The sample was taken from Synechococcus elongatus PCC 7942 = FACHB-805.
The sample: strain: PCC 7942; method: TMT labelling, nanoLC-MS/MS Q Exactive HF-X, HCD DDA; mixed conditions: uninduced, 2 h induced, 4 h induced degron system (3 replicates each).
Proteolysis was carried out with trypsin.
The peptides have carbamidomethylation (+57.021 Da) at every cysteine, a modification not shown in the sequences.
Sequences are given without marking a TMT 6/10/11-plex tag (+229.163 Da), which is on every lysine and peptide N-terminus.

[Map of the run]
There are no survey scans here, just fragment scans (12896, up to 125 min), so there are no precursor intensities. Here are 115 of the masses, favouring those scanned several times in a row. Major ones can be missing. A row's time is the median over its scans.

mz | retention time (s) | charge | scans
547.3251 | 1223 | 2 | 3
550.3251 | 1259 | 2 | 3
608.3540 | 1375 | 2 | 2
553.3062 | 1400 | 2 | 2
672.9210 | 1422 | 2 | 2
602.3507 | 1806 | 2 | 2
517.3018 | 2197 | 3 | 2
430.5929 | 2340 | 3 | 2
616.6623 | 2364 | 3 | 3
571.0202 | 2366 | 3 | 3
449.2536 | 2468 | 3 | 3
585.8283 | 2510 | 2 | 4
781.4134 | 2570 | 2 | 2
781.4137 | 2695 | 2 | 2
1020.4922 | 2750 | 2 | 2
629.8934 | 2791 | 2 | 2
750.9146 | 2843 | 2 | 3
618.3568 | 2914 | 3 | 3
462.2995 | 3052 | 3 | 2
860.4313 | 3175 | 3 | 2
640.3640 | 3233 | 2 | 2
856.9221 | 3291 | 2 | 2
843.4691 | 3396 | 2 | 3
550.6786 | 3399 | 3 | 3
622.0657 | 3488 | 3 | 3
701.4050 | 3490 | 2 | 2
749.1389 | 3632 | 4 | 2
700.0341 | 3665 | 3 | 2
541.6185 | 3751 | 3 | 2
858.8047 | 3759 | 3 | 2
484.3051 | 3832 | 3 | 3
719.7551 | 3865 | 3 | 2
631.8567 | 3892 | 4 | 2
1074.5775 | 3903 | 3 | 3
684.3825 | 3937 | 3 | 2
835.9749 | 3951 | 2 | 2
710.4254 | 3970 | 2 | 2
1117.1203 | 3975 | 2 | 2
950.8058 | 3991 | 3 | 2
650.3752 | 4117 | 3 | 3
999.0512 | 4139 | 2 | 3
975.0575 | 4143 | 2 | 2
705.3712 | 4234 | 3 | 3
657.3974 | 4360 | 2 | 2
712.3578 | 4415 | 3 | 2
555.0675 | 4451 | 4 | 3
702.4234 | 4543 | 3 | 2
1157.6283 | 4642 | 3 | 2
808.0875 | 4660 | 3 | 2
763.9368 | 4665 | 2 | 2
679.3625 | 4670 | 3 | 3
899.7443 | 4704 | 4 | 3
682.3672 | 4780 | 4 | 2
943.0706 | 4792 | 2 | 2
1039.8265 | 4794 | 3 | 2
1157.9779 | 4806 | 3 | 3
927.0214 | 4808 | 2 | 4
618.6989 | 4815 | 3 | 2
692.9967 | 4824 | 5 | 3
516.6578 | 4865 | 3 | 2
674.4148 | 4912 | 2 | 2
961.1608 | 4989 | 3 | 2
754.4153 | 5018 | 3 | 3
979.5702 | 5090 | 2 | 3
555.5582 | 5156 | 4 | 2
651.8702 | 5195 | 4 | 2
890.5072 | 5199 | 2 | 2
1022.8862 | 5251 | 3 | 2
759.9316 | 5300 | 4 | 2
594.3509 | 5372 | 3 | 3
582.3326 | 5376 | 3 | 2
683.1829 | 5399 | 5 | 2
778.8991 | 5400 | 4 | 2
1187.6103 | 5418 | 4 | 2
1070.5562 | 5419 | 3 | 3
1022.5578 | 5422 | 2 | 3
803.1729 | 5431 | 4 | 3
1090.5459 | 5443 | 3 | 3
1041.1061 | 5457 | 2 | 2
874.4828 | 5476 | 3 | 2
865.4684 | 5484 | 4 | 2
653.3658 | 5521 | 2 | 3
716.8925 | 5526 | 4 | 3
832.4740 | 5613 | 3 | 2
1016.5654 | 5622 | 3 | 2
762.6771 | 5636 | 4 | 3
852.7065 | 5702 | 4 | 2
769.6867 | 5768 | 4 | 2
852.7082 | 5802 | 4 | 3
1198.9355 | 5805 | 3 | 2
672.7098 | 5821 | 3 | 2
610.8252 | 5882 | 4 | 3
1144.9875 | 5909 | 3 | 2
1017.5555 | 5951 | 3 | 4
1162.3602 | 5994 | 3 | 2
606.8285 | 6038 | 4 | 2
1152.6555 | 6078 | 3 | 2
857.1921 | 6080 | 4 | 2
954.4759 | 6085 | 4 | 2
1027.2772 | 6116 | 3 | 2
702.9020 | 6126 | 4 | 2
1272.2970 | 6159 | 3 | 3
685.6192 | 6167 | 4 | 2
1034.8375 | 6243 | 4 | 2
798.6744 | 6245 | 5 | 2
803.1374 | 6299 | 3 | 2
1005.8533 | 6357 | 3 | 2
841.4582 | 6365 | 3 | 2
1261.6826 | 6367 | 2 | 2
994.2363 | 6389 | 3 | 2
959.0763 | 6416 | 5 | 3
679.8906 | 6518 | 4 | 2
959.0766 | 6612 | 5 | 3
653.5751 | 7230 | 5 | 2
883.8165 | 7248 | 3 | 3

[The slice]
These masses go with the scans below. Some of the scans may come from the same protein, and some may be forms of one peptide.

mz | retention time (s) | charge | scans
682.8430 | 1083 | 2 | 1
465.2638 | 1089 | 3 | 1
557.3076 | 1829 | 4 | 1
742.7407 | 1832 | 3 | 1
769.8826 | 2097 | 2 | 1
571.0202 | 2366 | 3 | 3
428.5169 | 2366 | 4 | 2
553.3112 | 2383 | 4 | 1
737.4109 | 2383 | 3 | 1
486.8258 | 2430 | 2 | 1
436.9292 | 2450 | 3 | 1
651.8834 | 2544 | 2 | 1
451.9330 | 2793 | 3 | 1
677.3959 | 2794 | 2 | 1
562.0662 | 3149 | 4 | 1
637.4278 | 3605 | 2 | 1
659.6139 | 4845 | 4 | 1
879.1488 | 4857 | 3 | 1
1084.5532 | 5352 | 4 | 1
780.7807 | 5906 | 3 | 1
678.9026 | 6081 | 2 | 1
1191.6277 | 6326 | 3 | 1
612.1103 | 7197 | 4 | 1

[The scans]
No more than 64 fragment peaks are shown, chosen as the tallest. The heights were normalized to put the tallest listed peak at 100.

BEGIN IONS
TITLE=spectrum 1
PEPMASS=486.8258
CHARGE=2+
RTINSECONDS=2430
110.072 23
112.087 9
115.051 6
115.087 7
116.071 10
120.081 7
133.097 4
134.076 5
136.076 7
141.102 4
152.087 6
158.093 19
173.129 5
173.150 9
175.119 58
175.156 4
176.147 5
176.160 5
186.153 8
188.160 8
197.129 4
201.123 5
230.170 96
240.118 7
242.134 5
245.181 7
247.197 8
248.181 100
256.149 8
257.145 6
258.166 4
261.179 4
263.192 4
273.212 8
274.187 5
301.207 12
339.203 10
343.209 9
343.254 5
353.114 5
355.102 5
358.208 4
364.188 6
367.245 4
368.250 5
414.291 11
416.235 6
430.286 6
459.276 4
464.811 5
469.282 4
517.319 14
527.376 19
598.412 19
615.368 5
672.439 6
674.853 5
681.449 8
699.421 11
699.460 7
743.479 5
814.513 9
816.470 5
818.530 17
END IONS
Fragment assignments: 175.119: y1 +R, 274.187: y2 +V, 672.439: y6, 301.207: b1 +A, 414.291: b2 +L, 527.376: b3 +L, 598.412: b4 +A, 699.460: b5 +T, 158.093: y1-NH3, 358.208: y3-NH3, 681.449: b5-H2O, 273.212: a1, 112.087: Imm-R-NH3, 230.170: whole tag
Candidates, best first:
* ALLATVR	0.99
From: Haloalkane dehalogenase (Synpcc7942_0901, Q31PT8)

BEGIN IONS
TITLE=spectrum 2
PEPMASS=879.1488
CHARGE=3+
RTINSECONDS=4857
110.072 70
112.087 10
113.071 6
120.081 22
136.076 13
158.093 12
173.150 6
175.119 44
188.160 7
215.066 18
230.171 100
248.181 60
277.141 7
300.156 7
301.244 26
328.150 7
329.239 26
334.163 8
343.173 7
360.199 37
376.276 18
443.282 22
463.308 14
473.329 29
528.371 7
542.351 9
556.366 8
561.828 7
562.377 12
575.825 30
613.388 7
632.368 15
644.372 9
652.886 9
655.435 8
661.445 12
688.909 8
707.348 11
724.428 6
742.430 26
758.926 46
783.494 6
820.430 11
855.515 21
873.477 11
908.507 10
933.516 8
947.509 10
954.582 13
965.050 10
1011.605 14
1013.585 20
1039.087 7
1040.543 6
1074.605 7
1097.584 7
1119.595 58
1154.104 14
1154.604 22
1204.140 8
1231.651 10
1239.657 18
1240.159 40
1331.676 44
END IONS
Fragment assignments: 175.119: y1 +R, 360.199: y4 +GGA, 707.348: y7 +FAE, 820.430: y8 +L, 933.516: y9 +L, 1119.595: y10 +W, 1331.676: y12 +PD, 947.509: y17(2+), 1040.543: y19(2+) +GE, 1154.104: y21(2+) +NL, 329.239: b1 +V, 443.282: b2 +N, 556.366: b3 +L, 613.388: b4 +G, 742.430: b5 +E, 855.515: b6 +L, 954.582: b7 +V, 1011.605: b8 +G, 652.886: b10(2+) +HR, 758.926: b12(2+) +PD, 908.507: b14(2+) +WL, 965.050: b15(2+) +L, 158.093: y1-NH3, 343.173: y4-NH3, 644.372: b10-NH3(2+), 301.244: a1, 528.371: a3, 873.477: prec-NH3(3+), 300.156: int LGE, 110.072: Imm-H, 112.087: Imm-R-NH3, 120.081: Imm-F, 230.171: whole tag, 1154.604: y21(2+) iso1
Candidates, best first:
* VNLGELVGHRPDWLLFAEGGAR	0.99
From: Phosphoribosylformylglycinamidine synthase subunit PurL (purL, Q55041)

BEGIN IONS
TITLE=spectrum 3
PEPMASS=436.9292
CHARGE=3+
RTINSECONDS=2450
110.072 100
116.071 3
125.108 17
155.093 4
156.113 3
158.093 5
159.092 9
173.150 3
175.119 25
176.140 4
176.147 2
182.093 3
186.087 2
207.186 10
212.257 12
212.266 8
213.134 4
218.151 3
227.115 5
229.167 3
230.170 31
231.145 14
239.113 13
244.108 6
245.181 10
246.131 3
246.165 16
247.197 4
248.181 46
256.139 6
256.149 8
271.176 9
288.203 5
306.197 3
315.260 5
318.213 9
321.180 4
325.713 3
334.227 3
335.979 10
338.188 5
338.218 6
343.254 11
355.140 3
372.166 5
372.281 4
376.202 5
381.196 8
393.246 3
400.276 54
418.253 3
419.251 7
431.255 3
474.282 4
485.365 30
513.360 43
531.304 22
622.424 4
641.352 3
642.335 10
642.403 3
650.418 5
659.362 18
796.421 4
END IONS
Fragment assignments: 175.119: y1 +R, 288.203: y2 +I, 474.282: y3 +W, 531.304: y4 +G, 659.362: y5 +Q, 796.421: y6 +H, 343.254: b1 +L, 400.276: b2 +G, 513.360: b3 +I, 650.418: b4 +H, 325.713: b4(2+), 418.253: b6(2+) +QG, 158.093: y1-NH3, 271.176: y2-NH3, 642.335: y5-NH3, 315.260: a1, 372.281: a2, 485.365: a3, 622.424: a4, 431.255: prec-NH3(3+), 186.087: int QG, 244.108: int GW, 372.166: int QGW, 110.072: Imm-H, 159.092: Imm-W, 230.170: whole tag
Candidates, best first:
* LGIHQGWIR	0.99
From: Phosphoribosylformylglycinamidine synthase subunit PurL (purL, Q55041)

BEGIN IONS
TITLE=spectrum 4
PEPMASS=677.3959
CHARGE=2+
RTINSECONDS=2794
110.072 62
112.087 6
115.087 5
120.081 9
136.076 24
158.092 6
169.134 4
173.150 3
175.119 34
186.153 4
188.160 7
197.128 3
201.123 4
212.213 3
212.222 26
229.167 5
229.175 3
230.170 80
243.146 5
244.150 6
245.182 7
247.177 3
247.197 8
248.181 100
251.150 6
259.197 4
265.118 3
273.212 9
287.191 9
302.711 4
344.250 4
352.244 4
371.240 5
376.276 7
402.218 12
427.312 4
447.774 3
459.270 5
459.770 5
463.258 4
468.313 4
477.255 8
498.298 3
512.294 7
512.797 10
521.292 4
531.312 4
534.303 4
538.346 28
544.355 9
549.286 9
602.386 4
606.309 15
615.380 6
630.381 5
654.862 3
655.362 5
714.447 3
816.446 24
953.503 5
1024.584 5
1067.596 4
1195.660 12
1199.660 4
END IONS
Fragment assignments: 175.119: y1 +R, 538.346: y4 +HLL, 1067.596: y9, 534.303: y9(2+), 287.191: b1 +G, 531.312: b3 +PF, 630.381: b4 +V, 816.446: b6 +AD, 953.503: b7 +H, 477.255: b7(2+), 158.092: y1-NH3, 259.197: a1, 602.386: a4, 110.072: Imm-H, 112.087: Imm-R-NH3, 120.081: Imm-F, 230.170: whole tag
Candidates, best first:
* GPFVADHLLR	0.99
From: Small ribosomal subunit protein uS19 (rpsS, Q31L11)

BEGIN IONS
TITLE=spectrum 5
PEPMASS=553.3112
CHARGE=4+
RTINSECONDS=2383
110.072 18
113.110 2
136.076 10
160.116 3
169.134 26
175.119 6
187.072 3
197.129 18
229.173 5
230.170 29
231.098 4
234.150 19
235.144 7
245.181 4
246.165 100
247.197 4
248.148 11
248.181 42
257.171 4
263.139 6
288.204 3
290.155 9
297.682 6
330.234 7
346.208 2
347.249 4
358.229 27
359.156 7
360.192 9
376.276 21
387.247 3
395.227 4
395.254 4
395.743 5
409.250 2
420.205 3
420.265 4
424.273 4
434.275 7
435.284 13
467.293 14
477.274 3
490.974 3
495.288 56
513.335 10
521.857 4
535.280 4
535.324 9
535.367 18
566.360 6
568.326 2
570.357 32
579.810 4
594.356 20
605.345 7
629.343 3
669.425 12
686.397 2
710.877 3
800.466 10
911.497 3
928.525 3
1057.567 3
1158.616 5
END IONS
Fragment assignments: 376.276: y1 +K, 513.335: y2 +H, 257.171: y2(2+), 570.357: y3 +G, 669.425: y4 +V, 800.466: y5 +M, 928.525: y6 +Q, 1057.567: y7 +E, 1158.616: y8 +T, 579.810: y8(2+), 629.343: y9(2+) +V, 710.877: y10(2+) +Y, 358.229: b1 +Q, 495.288: b2 +H, 248.148: b2(2+), 594.356: b3 +V, 297.682: b3(2+), 346.208: b4(2+) +P, 395.743: b5(2+) +V, 477.274: b6(2+) +Y, 911.497: y6-NH3, 568.326: b8-H2O(2+), 330.234: a1, 467.293: a2, 566.360: a3, 169.134: int VP-CO, 197.129: int VP, 231.098: int TE, 235.144: int VY-CO, 263.139: int VY, 359.156: int TEQ, 360.192: int PVY, 110.072: Imm-H, 136.076: Imm-Y, 230.170: whole tag
Candidates, best first:
* QHVPVYVTEQMVGHK	0.99
From: Small ribosomal subunit protein uS19 (rpsS, Q31L11)

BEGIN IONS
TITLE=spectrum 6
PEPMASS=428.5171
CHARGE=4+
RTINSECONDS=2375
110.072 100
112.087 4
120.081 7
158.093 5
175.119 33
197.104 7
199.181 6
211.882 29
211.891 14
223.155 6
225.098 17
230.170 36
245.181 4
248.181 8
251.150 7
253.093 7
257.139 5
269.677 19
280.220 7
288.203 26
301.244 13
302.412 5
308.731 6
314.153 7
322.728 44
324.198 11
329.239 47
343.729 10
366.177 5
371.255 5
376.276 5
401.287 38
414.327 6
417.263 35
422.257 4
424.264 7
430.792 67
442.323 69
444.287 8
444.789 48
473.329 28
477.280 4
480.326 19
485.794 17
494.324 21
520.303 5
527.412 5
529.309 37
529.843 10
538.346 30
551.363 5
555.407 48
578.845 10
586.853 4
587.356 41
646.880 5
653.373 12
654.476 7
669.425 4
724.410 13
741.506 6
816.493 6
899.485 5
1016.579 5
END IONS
Fragment assignments: 175.119: y1 +R, 288.203: y2 +L, 401.287: y3 +L, 538.346: y4 +H, 269.677: y4(2+), 653.373: y5 +D, 724.410: y6 +A, 322.728: b2(2+) +KG, 741.506: b3 +P, 371.255: b3(2+), 444.789: b4(2+) +F, 494.324: b5(2+) +V, 529.843: b6(2+) +A, 587.356: b7(2+) +D, 158.093: y1-NH3, 578.845: b7-NH3(2+), 646.880: b8-H2O(2+), 424.264: prec-NH3(4+), 223.155: int HL-CO, 225.098: int DH-CO, 251.150: int HL, 253.093: int DH, 366.177: int DHL, 110.072: Imm-H, 112.087: Imm-R-NH3, 120.081: Imm-F, 230.170: whole tag
Candidates, best first:
* KGPFVADHLLR	0.99
From: Small ribosomal subunit protein uS19 (rpsS, Q31L11)

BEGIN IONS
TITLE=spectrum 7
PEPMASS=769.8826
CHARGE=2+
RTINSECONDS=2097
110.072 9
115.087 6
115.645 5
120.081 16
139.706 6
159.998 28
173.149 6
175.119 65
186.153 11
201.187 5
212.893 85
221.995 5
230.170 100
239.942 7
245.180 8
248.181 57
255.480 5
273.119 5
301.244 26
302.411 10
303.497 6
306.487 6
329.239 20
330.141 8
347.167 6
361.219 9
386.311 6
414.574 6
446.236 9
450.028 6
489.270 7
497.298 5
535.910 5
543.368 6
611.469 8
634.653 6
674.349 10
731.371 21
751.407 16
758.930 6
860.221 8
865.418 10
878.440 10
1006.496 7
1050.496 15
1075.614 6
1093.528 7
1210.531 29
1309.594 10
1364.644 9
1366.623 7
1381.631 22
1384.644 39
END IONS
Fragment assignments: 175.119: y1 +R, 347.167: y3 +GD, 446.236: y4 +V, 865.418: y8, 1050.496: y10 +GQ, 1210.531: y11 +C, 329.239: b1 +V, 489.270: b2 +C, 674.349: b4 +GQ, 731.371: b5 +G, 878.440: b6 +F, 1006.496: b7 +Q, 1093.528: b8 +S, 1364.644: b11 +VGD, 273.119: y2-NH3, 330.141: y3-NH3, 301.244: a1, 120.081: Imm-F, 230.170: whole tag
Candidates, best first:
* VCGQGFQSVGDR	0.99
From: Phosphoribosylformylglycinamidine synthase subunit PurL (purL, Q55041)

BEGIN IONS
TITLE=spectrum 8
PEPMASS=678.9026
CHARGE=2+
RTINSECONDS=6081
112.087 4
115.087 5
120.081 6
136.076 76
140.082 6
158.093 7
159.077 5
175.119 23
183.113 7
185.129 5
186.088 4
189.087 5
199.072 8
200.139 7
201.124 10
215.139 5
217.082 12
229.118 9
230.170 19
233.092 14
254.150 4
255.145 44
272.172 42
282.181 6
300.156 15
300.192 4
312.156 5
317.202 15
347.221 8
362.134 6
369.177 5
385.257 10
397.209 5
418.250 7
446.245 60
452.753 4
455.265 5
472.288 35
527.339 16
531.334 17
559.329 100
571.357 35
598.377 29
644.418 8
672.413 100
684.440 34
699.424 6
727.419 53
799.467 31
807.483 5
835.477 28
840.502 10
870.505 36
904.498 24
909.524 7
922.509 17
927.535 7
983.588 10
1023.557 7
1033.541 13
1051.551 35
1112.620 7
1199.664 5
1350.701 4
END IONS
Fragment assignments: 317.202: b1 +S, 527.339: b3 +PL, 598.377: b4 +A, 727.419: b5 +E, 840.502: b6 +L, 927.535: b7 +S, 1112.620: b9 +AN, 909.524: b7-H2O, 699.424: a5, 230.170: whole tag
Candidates, best first:
* SPLAELSANLL	0.90
From: Nucleotide binding protein, PINc (SEA0005, Q935Z1)
Probably co-isolated: SEIIYSEIADLVSIPR [z=3] - 175.119: y1, 272.172: y2, 385.257: y3, 446.245: b2, 472.288: y4, 559.329: b3, 571.357: y5, 672.413: b4, 684.440: y6, 799.467: y7, 835.477: b5, 870.505: y8, 922.509: b6, 983.588: y9, 1051.551: b7, 1199.664: y11, 1350.701: b10

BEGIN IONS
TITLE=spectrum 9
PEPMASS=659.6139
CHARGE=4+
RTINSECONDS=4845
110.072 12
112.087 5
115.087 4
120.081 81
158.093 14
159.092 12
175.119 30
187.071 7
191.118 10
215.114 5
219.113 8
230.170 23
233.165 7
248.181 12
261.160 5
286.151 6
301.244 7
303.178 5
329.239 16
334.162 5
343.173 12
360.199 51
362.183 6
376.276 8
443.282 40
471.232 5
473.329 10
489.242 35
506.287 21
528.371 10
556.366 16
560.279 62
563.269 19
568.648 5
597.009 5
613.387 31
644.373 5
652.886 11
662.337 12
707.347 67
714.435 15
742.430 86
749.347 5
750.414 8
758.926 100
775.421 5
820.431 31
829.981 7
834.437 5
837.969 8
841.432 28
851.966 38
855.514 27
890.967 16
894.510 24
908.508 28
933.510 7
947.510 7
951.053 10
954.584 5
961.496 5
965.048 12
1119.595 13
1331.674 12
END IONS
Same neutral mass as scan 2, at another charge and at about the same time. Shared peaks include scan 2's y1, y4, y7, y8, y9, y10, y12 and y17(2+).
Fragment assignments: 175.119: y1 +R, 303.178: y3 +GA, 360.199: y4 +G, 489.242: y5 +E, 560.279: y6 +A, 707.347: y7 +F, 820.431: y8 +L, 933.510: y9 +L, 1119.595: y10 +W, 1331.674: y12 +PD, 841.432: y15(2+) +GHR, 890.967: y16(2+) +V, 947.510: y17(2+) +L, 329.239: b1 +V, 443.282: b2 +N, 556.366: b3 +L, 613.387: b4 +G, 742.430: b5 +E, 855.514: b6 +L, 954.584: b7 +V, 652.886: b10(2+) +GHR, 758.926: b12(2+) +PD, 506.287: b12(3+), 851.966: b13(2+) +W, 908.508: b14(2+) +L, 965.048: b15(2+) +L, 158.093: y1-NH3, 286.151: y3-NH3, 343.173: y4-NH3, 471.232: y5-H2O, 644.373: b10-NH3(2+), 750.414: b12-NH3(2+), 301.244: a1, 528.371: a3, 714.435: a5, 187.071: int GE, 191.118: int FA-CO, 219.113: int FA, 233.165: int LF-CO, 261.160: int LF, 110.072: Imm-H, 112.087: Imm-R-NH3, 120.081: Imm-F, 159.092: Imm-W, 230.170: whole tag
Candidates, best first:
* VNLGELVGHRPDWLLFAEGGAR	0.99
From: Phosphoribosylformylglycinamidine synthase subunit PurL (purL, Q55041)

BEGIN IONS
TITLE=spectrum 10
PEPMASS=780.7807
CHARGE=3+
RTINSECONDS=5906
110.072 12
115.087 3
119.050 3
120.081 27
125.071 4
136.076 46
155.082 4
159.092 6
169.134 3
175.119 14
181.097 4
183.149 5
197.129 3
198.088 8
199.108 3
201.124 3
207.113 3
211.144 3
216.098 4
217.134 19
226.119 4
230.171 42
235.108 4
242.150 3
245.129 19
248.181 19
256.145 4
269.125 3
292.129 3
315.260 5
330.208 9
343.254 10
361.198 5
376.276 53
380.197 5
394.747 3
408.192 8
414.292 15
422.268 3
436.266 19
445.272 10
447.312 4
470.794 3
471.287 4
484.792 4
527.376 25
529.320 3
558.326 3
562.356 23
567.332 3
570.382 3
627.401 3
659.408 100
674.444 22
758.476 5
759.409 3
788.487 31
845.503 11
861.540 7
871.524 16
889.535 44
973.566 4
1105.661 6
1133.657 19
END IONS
Fragment assignments: 376.276: y1 +K, 562.356: y2 +W, 659.408: y3 +P, 330.208: y3(2+), 758.476: y4 +V, 845.503: y5 +S, 973.566: y7 +GA, 343.254: b1 +I, 414.292: b2 +A, 527.376: b3 +L, 674.444: b4 +F, 788.487: b5 +N, 889.535: b6 +T, 1133.657: b8 +PF, 871.524: b6-H2O, 315.260: a1, 861.540: a6, 1105.661: a8, 169.134: int VP-CO, 181.097: int TP-H2O, 197.129: int VP, 198.088: int NT-H2O, 199.108: int TP, 207.113: int YA-CO, 216.098: int NT, 217.134: int PF-CO, 235.108: int YA, 245.129: int PF, 292.129: int YAG, 408.192: int PFY, 120.081: Imm-F, 136.076: Imm-Y, 159.092: Imm-W, 230.171: whole tag
Candidates, best first:
* IALFNTPFYAGASVPWK	0.99
From: Haloalkane dehalogenase (Synpcc7942_0901, Q31PT8)

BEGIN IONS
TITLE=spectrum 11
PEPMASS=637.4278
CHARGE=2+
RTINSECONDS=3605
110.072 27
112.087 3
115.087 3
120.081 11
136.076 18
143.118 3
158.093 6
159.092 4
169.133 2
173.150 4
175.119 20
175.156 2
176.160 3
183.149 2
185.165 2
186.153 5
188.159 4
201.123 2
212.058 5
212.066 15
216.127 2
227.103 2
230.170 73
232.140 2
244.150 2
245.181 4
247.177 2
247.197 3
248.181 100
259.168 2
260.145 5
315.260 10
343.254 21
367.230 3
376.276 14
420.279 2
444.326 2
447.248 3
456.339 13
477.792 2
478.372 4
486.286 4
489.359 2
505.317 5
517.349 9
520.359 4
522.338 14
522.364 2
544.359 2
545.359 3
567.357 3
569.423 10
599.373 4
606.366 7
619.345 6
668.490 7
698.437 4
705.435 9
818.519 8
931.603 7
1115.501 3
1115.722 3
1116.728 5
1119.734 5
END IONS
Fragment assignments: 376.276: y1 +K, 505.317: y2 +E, 606.366: y3 +T, 705.435: y4 +V, 818.519: y5 +I, 931.603: y6 +I, 343.254: b1 +L, 456.339: b2 +I, 569.423: b3 +I, 668.490: b4 +V, 315.260: a1, 230.170: whole tag
Candidates, best first:
* LIIVTEK	0.99
From: Nitrogen regulatory protein P-II (Synpcc7942_1476, Q31N63)

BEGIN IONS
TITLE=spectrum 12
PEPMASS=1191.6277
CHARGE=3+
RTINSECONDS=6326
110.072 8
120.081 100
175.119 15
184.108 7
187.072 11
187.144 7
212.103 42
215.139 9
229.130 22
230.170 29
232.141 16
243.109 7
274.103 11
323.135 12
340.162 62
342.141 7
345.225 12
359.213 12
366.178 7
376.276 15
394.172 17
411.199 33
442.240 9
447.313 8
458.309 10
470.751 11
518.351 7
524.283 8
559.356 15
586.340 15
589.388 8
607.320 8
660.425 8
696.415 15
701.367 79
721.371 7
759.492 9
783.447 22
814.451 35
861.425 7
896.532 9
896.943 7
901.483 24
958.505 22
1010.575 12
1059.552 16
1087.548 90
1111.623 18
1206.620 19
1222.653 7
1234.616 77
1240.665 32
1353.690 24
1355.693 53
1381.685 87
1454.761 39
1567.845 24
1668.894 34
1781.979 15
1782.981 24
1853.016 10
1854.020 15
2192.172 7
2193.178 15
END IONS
Fragment assignments: 175.119: y1 +R, 232.141: y2 +G, 345.225: y3 +L, 458.309: y4 +L, 559.356: y5 +T, 696.415: y6 +H, 783.447: y7 +S, 896.532: y8 +L, 1010.575: y9 +N, 1111.623: y10 +T, 1240.665: y11 +E, 1355.693: y12 +D, 1454.761: y13 +V, 1567.845: y14 +L, 1668.894: y15 +T, 1781.979: y16 +L, 1853.016: y17 +A, 2192.172: y20 +PNQ, 359.213: b1 +E, 586.340: b4 +GGL, 701.367: b5 +D, 814.451: b6 +L, 901.483: b7 +S, 958.505: b8 +G, 1087.548: b9 +E, 1234.616: b10 +F, 1381.685: b11 +F, 1222.653: y11-H2O, 1059.552: a9, 1206.620: a10, 1353.690: a11, 184.108: int PN-CO, 187.072: int GE, 187.144: int LT-CO, 212.103: int PN, 215.139: int LT, 243.109: int NQ, 274.103: int SGE, 340.162: int PNQ, 411.199: int PNQA, 524.283: int PNQAL, 110.072: Imm-H, 120.081: Imm-F, 230.170: whole tag, 1782.981: y16 iso1, 1854.020: y17 iso1, 2193.178: y20 iso1
Candidates, best first:
* EGGLDLSGEFFPNQALTLVDETNLSHTLLGR	0.99
From: Nucleotide binding protein, PINc (SEA0005, Q935Z1)

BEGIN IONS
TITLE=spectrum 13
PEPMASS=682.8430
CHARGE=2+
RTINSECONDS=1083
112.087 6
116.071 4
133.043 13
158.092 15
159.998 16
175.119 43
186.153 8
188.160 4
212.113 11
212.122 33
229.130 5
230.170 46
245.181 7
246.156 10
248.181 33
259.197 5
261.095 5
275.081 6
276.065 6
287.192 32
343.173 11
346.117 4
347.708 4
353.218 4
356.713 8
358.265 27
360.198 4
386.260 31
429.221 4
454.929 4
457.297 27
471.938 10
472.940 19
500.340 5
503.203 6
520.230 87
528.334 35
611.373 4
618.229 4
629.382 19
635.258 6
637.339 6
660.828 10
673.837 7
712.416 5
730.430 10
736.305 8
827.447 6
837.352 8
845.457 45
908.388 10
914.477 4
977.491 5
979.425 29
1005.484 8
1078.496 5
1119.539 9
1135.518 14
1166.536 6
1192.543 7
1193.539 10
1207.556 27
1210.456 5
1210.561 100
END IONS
Fragment assignments: 175.119: y1 +R, 246.156: y2 +A, 360.198: y3 +N, 520.230: y4 +C, 635.258: y5 +D, 736.305: y6 +T, 837.352: y7 +T, 908.388: y8 +A, 979.425: y9 +A, 1078.496: y10 +V, 287.192: b1 +G, 386.260: b2 +V, 457.297: b3 +A, 528.334: b4 +A, 629.382: b5 +T, 730.430: b6 +T, 845.457: b7 +D, 1005.484: b8 +C, 1119.539: b9 +N, 158.092: y1-NH3, 229.130: y2-NH3, 343.173: y3-NH3, 503.203: y4-NH3, 618.229: y5-NH3, 611.373: b5-H2O, 712.416: b6-H2O, 827.447: b7-H2O, 259.197: a1, 358.265: a2, 500.340: a4, 977.491: a8, 673.837: prec-H2O(2+), 275.081: int CN, 276.065: int DC, 346.117: int CNA, 112.087: Imm-R-NH3, 133.043: Imm-C(cam), 230.170: whole tag
Candidates, best first:
* GVAATTDCNAR	0.99
From: Phosphoribosylformylglycinamidine synthase subunit PurL (purL, Q55041)

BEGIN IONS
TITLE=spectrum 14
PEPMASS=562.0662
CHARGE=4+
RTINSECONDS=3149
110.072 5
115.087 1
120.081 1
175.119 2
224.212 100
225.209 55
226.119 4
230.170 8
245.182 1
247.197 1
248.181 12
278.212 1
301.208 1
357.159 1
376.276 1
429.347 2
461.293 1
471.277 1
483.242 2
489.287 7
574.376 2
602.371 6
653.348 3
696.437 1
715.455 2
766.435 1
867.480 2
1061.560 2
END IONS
Fragment assignments: 175.119: y1 +R, 483.242: y4 +HNG, 653.348: y6 +AV, 766.435: y7 +I, 867.480: y8 +T, 1061.560: y10 +GH, 301.208: b1 +A, 489.287: b3 +ST, 602.371: b4 +I, 715.455: b5 +L, 471.277: b3-H2O, 461.293: a3, 574.376: a4, 110.072: Imm-H, 230.170: whole tag
Candidates, best first:
* ASTILPQMIGHTIAVHNGR	0.99
From: Small ribosomal subunit protein uS19 (rpsS, Q31L11)

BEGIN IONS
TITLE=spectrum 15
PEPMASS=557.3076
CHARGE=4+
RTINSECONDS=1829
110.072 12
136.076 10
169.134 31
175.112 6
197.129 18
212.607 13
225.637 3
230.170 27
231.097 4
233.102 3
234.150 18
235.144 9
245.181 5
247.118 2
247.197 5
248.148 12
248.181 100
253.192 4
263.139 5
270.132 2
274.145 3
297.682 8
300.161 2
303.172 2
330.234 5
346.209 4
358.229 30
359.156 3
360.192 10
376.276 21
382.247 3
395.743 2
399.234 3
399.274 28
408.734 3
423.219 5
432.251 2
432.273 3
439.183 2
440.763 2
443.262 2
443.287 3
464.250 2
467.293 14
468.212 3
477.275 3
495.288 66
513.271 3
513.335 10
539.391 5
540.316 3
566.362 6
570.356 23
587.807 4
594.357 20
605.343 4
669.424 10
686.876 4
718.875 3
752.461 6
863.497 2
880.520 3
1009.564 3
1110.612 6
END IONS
Compared with scan 5, this peptide measures about 15.99 Da heavier. The peaks in common include that scan's b3(2+), b4(2+), b5(2+), b6(2+), y1, y2, y3 and y4. Moved by the same mass, divided by the ion's charge: scan 5's y8(2+) to 587.807, y10(2+) to 718.875.
Fragment assignments: 376.276: y1 +K, 513.335: y2 +H, 570.356: y3 +G, 669.424: y4 +V, 408.734: y5(2+) +M(ox), 587.807: y8(2+) +TEQ, 718.875: y10(2+) +YV, 358.229: b1 +Q, 495.288: b2 +H, 248.148: b2(2+), 594.357: b3 +V, 297.682: b3(2+), 346.209: b4(2+) +P, 395.743: b5(2+) +V, 477.275: b6(2+) +Y, 752.461: y5-CH4SO, 880.520: y6-CH4SO, 464.250: y6-NH3(2+), 1009.564: y7-CH4SO, 1110.612: y8-CH4SO, 686.876: y10-CH4SO(2+), 330.234: a1, 467.293: a2, 566.362: a3, 169.134: int VP-CO, 197.129: int VP, 231.097: int TE, 235.144: int VY-CO, 263.139: int VY, 359.156: int TEQ, 360.192: int PVY, 110.072: Imm-H, 136.076: Imm-Y, 230.170: whole tag
Candidates, best first:
* QHVPVYVTEQM(ox)VGHK	0.99
From: Small ribosomal subunit protein uS19 (rpsS, Q31L11)

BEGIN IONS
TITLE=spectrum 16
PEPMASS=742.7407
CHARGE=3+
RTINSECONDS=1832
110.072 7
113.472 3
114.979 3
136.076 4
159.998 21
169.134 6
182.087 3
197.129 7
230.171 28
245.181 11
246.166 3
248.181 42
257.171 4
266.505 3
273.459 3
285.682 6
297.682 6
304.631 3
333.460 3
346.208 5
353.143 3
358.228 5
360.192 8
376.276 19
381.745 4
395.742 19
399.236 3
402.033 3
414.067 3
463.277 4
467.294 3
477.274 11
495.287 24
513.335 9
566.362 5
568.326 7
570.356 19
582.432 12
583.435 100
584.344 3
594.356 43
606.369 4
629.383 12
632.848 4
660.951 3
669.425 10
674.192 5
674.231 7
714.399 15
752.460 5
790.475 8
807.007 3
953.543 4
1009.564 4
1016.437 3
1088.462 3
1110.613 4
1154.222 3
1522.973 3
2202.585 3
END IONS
The same neutral mass as scan 15, at another charge and at about the same time. Recurring here: that scan's b3(2+), b4(2+), b5(2+), b6(2+), y1, y2, y3 and y4.
Fragment assignments: 376.276: y1 +K, 513.335: y2 +H, 257.171: y2(2+), 570.356: y3 +G, 285.682: y3(2+), 669.425: y4 +V, 358.228: b1 +Q, 495.287: b2 +H, 594.356: b3 +V, 297.682: b3(2+), 346.208: b4(2+) +P, 790.475: b5 +V, 395.742: b5(2+), 953.543: b6 +Y, 477.274: b6(2+), 752.460: y5-CH4SO, 1009.564: y7-CH4SO, 1110.613: y8-CH4SO, 568.326: b8-H2O(2+), 632.848: b9-H2O(2+), 467.294: a2, 566.362: a3, 360.192: int PVY, 110.072: Imm-H, 136.076: Imm-Y, 230.171: whole tag
Candidates, best first:
* QHVPVYVTEQM(ox)VGHK	0.99
From: Small ribosomal subunit protein uS19 (rpsS, Q31L11)

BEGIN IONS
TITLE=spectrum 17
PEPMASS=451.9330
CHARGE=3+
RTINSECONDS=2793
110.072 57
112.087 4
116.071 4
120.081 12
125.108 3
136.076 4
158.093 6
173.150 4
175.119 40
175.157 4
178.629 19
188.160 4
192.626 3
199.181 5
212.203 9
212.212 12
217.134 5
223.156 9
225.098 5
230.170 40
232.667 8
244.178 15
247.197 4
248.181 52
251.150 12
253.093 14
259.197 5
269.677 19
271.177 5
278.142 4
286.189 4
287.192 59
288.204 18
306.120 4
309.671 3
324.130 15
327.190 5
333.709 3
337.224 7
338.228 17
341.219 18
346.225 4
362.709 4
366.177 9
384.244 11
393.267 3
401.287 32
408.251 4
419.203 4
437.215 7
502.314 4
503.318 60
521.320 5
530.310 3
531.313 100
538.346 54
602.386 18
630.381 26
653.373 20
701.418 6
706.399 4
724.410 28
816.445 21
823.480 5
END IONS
Same neutral mass as scan 4, at another charge and at about the same time. Recurring here: that scan's b1, b3, b4, b6, y1 and y4.
Fragment assignments: 175.119: y1 +R, 288.204: y2 +L, 401.287: y3 +L, 538.346: y4 +H, 269.677: y4(2+), 653.373: y5 +D, 327.190: y5(2+), 724.410: y6 +A, 362.709: y6(2+), 823.480: y7 +V, 287.192: b1 +G, 384.244: b2 +P, 531.313: b3 +F, 630.381: b4 +V, 701.418: b5 +A, 816.445: b6 +D, 158.093: y1-NH3, 271.177: y2-NH3, 521.320: y4-NH3, 706.399: y6-H2O, 259.197: a1, 503.318: a3, 602.386: a4, 223.156: int HL-CO, 225.098: int DH-CO, 251.150: int HL, 253.093: int DH, 324.130: int ADH, 366.177: int DHL, 437.215: int ADHL, 110.072: Imm-H, 112.087: Imm-R-NH3, 120.081: Imm-F, 230.170: whole tag
Candidates, best first:
* GPFVADHLLR	0.99
From: Small ribosomal subunit protein uS19 (rpsS, Q31L11)

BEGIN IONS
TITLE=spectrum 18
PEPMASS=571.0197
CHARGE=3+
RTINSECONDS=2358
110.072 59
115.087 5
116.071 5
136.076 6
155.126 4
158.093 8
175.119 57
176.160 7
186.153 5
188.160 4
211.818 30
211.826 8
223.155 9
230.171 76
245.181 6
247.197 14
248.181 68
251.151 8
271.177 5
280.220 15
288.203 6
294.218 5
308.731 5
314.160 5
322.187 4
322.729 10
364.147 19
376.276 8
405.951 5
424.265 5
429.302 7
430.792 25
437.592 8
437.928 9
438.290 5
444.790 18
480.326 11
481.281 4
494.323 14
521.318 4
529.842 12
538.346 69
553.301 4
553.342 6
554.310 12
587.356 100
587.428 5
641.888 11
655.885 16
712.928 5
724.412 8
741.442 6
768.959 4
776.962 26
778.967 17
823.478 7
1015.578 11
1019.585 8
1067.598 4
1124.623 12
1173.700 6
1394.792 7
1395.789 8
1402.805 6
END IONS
Same neutral mass as scan 6, in a different charge state and at about the same time. Shared peaks include scan 6's b4(2+), b5(2+), b6(2+), b7(2+), y1, y2, y4 and y6.
Fragment assignments: 175.119: y1 +R, 288.203: y2 +L, 538.346: y4 +HL, 724.412: y6 +AD, 823.478: y7 +V, 1067.598: y9 +PF, 1124.623: y10 +G, 587.428: b1 +K, 294.218: b1(2+), 322.729: b2(2+) +G, 444.790: b4(2+) +PF, 494.323: b5(2+) +V, 529.842: b6(2+) +A, 1173.700: b7 +D, 587.356: b7(2+), 655.885: b8(2+) +H, 158.093: y1-NH3, 271.177: y2-NH3, 521.318: y4-NH3, 223.155: int HL-CO, 251.151: int HL, 110.072: Imm-H, 230.171: whole tag
Candidates, best first:
* KGPFVADHLLR	0.99
From: Small ribosomal subunit protein uS19 (rpsS, Q31L11)

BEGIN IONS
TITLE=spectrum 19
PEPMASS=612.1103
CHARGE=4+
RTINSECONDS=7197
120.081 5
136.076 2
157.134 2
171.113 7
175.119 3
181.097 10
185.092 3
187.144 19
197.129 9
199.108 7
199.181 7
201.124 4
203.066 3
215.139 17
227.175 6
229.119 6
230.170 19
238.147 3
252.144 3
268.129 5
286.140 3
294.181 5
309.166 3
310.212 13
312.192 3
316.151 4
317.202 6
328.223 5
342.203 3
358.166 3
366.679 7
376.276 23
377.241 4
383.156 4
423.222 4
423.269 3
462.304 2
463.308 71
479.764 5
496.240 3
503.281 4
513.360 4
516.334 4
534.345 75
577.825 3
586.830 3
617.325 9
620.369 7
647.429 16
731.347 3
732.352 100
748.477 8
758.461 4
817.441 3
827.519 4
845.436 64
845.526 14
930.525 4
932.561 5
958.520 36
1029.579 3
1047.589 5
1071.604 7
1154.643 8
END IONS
Fragment assignments: 376.276: y1 +K, 463.308: y2 +S, 534.345: y3 +A, 647.429: y4 +I, 748.477: y5 +T, 845.526: y6 +P, 423.269: y6(2+), 932.561: y7 +S, 1047.589: y8 +D, 317.202: b1 +S, 503.281: b2 +W, 617.325: b3 +N, 732.352: b4 +D, 845.436: b5 +L, 958.520: b6 +L, 1071.604: b7 +L, 516.334: y3-H2O, 827.519: y6-H2O, 1029.579: y8-H2O, 1154.643: b8-H2O, 817.441: a5, 930.525: a6, 171.113: int PT-CO, 181.097: int PT-H2O, 185.092: int SP, 187.144: int LT-CO, 197.129: int LT-H2O, 199.108: int PT, 199.181: int LL-CO, 201.124: int DL-CO, 203.066: int DS, 215.139: int LT, 227.175: int LL, 229.119: int DL, 268.129: int SPT-H2O, 286.140: int SPT, 294.181: int PTI-H2O, 310.212: int LLT-H2O, 312.192: int PTI, 316.151: int LDS, 328.223: int LLT, 342.203: int DLL, 230.170: whole tag
Candidates, best first:
* SWNDLLLTLLDSPTIASK	0.99
From: Phosphoribosylformylglycinamidine synthase subunit PurL (purL, Q55041)

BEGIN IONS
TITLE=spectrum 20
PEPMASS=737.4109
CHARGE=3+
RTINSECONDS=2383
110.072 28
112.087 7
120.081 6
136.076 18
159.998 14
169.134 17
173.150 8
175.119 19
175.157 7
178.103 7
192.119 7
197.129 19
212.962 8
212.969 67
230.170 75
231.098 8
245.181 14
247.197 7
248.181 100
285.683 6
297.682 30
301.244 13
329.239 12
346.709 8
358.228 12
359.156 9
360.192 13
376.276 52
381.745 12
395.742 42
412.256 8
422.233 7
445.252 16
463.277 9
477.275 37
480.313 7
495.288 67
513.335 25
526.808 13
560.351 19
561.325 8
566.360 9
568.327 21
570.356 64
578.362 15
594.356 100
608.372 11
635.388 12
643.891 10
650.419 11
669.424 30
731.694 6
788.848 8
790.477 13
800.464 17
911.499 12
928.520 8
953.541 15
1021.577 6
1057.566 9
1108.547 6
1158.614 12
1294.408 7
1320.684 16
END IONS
The same neutral mass as scan 5, at another charge and at about the same time. The peaks in common include scan 5's y1, y2, y3, y4, y5, y6, y7 and y8.
Fragment assignments: 376.276: y1 +K, 513.335: y2 +H, 570.356: y3 +G, 285.683: y3(2+), 669.424: y4 +V, 800.464: y5 +M, 928.520: y6 +Q, 1057.566: y7 +E, 1158.614: y8 +T, 358.228: b1 +Q, 495.288: b2 +H, 594.356: b3 +V, 297.682: b3(2+), 790.477: b5 +PV, 395.742: b5(2+), 953.541: b6 +Y, 477.275: b6(2+), 526.808: b7(2+) +V, 911.499: y6-NH3, 568.327: b8-H2O(2+), 566.360: a3, 169.134: int VP-CO, 197.129: int VP, 231.098: int TE, 359.156: int TEQ, 360.192: int PVY, 110.072: Imm-H, 136.076: Imm-Y, 230.170: whole tag
Candidates, best first:
* QHVPVYVTEQMVGHK	0.99
From: Small ribosomal subunit protein uS19 (rpsS, Q31L11)

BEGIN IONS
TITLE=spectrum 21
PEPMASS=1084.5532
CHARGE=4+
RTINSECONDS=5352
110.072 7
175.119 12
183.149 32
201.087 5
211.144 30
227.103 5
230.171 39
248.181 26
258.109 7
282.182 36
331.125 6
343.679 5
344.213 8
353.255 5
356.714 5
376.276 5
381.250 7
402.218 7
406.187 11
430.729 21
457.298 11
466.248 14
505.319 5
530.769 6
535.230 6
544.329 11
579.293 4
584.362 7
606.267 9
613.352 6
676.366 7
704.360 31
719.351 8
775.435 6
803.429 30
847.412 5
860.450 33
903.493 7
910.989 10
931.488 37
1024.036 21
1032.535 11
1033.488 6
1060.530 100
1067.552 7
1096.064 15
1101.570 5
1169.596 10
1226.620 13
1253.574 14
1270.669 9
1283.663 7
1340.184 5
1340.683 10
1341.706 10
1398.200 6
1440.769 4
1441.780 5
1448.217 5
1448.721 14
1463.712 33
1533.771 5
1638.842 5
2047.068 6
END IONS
Fragment assignments: 175.119: y1 +R, 406.187: y3 +AC, 535.230: y4 +E, 606.267: y5 +A, 719.351: y6 +L, 847.412: y7 +Q, 1033.488: y8 +W, 1253.574: y10 +GY, 1463.712: y12 +PI, 910.989: y13(2+) +K, 2047.068: y15 +PE, 1024.036: y15(2+), 1067.552: y16(2+) +S, 1096.064: y17(2+) +G, 1169.596: y18(2+) +F, 1226.620: y19(2+) +N, 1340.184: y21(2+) +NL, 1448.217: y23(2+) +TD, 344.213: b1 +N, 457.298: b2 +L, 544.329: b3 +S, 704.360: b4 +C, 803.429: b5 +V, 860.450: b6 +G, 931.488: b7 +A, 1060.530: b8 +E, 1270.669: b10 +PL, 1341.706: b11 +A, 1440.769: b12 +V, 1638.842: b14-H2O, 676.366: a4, 775.435: a5, 903.493: a7, 1032.535: a8, 183.149: int PL-CO, 201.087: int AE, 211.144: int PL, 227.103: int EP, 258.109: int GAE, 282.182: int PLA, 331.125: int TDN, 381.250: int PLAV, 584.362: int PEK, 230.171: whole tag, 1340.683: y21(2+) iso1, 1441.780: b12 iso1, 1448.721: y23(2+) iso1
Candidates, best first:
* NLSCVGAEPLAVTDNLNFGSPEKPIGYWQLAEACR	0.99
From: Phosphoribosylformylglycinamidine synthase subunit PurL (purL, Q55041)

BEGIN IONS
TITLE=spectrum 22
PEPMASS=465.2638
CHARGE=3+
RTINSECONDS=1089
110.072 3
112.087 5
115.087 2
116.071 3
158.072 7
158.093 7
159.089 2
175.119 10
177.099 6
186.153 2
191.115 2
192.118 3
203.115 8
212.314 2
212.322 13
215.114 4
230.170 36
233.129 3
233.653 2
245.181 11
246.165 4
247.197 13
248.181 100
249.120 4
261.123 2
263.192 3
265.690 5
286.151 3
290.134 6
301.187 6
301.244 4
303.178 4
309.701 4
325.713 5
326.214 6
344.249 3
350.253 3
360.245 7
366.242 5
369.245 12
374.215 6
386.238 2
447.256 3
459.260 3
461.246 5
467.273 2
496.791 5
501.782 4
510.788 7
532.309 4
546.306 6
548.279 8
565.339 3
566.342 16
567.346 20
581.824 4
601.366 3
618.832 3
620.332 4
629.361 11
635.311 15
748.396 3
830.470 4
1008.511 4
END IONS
Fragment assignments: 175.119: y1 +R, 303.178: y3 +AG, 374.215: y4 +A, 461.246: y5 +S, 548.279: y6 +S, 635.311: y7 +S, 748.396: y8 +L, 1008.511: y10 +PY, 467.273: b6(2+), 510.788: b7(2+) +S, 546.306: b8(2+) +A, 581.824: b9(2+) +A, 158.093: y1-NH3, 215.114: y2-NH3, 286.151: y3-NH3, 233.653: b2-NH3(2+), 629.361: b3-NH3, 501.782: b7-H2O(2+), 459.260: prec-H2O(3+), 112.087: Imm-R-NH3, 230.170: whole tag
Candidates, best first:
* RPYLSSSAAGR	0.99
From: Haloalkane dehalogenase (Synpcc7942_0901, Q31PT8)

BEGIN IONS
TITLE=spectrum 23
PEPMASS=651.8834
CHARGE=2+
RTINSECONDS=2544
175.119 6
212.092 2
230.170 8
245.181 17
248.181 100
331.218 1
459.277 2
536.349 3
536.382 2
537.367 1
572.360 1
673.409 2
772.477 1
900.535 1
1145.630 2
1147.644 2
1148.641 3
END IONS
Fragment assignments: 175.119: y1 +R, 331.218: b1 +T, 459.277: b2 +Q, 572.360: b3 +I, 673.409: b4 +T, 772.477: b5 +V, 900.535: b6 +Q, 230.170: whole tag
Candidates, best first:
* TQITVQLDR	0.90
From: Periplasmic polyamine-binding protein of ABC transporter (Synpcc7942_2266, Q31KX3)

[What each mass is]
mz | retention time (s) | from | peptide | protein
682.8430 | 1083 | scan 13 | GVAATTDCNAR | purL
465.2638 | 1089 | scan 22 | RPYLSSSAAGR | Haloalkane dehalogenase (Q31PT8)
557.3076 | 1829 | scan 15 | QHVPVYVTEQM(ox)VGHK | rpsS
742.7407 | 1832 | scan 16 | QHVPVYVTEQM(ox)VGHK | rpsS
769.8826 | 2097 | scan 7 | VCGQGFQSVGDR | purL
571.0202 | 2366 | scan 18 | KGPFVADHLLR | rpsS
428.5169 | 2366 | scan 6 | KGPFVADHLLR | rpsS
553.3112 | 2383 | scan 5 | QHVPVYVTEQMVGHK | rpsS
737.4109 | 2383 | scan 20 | QHVPVYVTEQMVGHK | rpsS
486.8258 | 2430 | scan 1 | ALLATVR | Haloalkane dehalogenase (Q31PT8)
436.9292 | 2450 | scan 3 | LGIHQGWIR | purL
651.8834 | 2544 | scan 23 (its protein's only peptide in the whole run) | TQITVQLDR | Periplasmic polyamine-binding protein of ABC transporter (Q31KX3) (rests on one peptide)
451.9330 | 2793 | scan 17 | GPFVADHLLR | rpsS
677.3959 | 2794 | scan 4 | GPFVADHLLR | rpsS
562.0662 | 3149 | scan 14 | ASTILPQMIGHTIAVHNGR | rpsS
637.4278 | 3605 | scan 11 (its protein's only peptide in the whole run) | LIIVTEK | Nitrogen regulatory protein P-II (Q31N63) (rests on one peptide)
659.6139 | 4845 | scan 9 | VNLGELVGHRPDWLLFAEGGAR | purL
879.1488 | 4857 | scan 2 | VNLGELVGHRPDWLLFAEGGAR | purL
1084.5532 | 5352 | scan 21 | NLSCVGAEPLAVTDNLNFGSPEKPIGYWQLAEACR | purL
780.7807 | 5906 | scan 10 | IALFNTPFYAGASVPWK | Haloalkane dehalogenase (Q31PT8)
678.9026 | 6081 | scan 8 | SPLAELSANLL | Nucleotide binding protein, PINc (Q935Z1)
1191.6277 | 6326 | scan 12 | EGGLDLSGEFFPNQALTLVDETNLSHTLLGR | Nucleotide binding protein, PINc (Q935Z1)
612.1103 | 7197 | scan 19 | SWNDLLLTLLDSPTIASK | purL

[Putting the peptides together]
- Scans 1, 10 and 22: 3 peptides of Haloalkane dehalogenase (Synpcc7942_0901, Q31PT8). These scans cover residues 141-157 and 199-216 of its 298 residues.
- Scans 2, 3, 7, 9, 13, 19 and 21: 6 peptides of Phosphoribosylformylglycinamidine synthase subunit PurL (purL, Q55041). These scans cover residues 412-429, 473-483, 503-537, 589-600, 651-659 and 686-707 of its 777 residues.
- Scans 4, 5, 6, 14, 15, 16, 17, 18 and 20: 4 peptides of Small ribosomal subunit protein uS19 (rpsS, Q31L11). These scans cover residues 7-17 and 37-70 of its 91 residues.
- Scans 8 and 12: 2 peptides of Nucleotide binding protein, PINc (SEA0005, Q935Z1). These scans cover residues 173-203 and 432-442 of its 442 residues.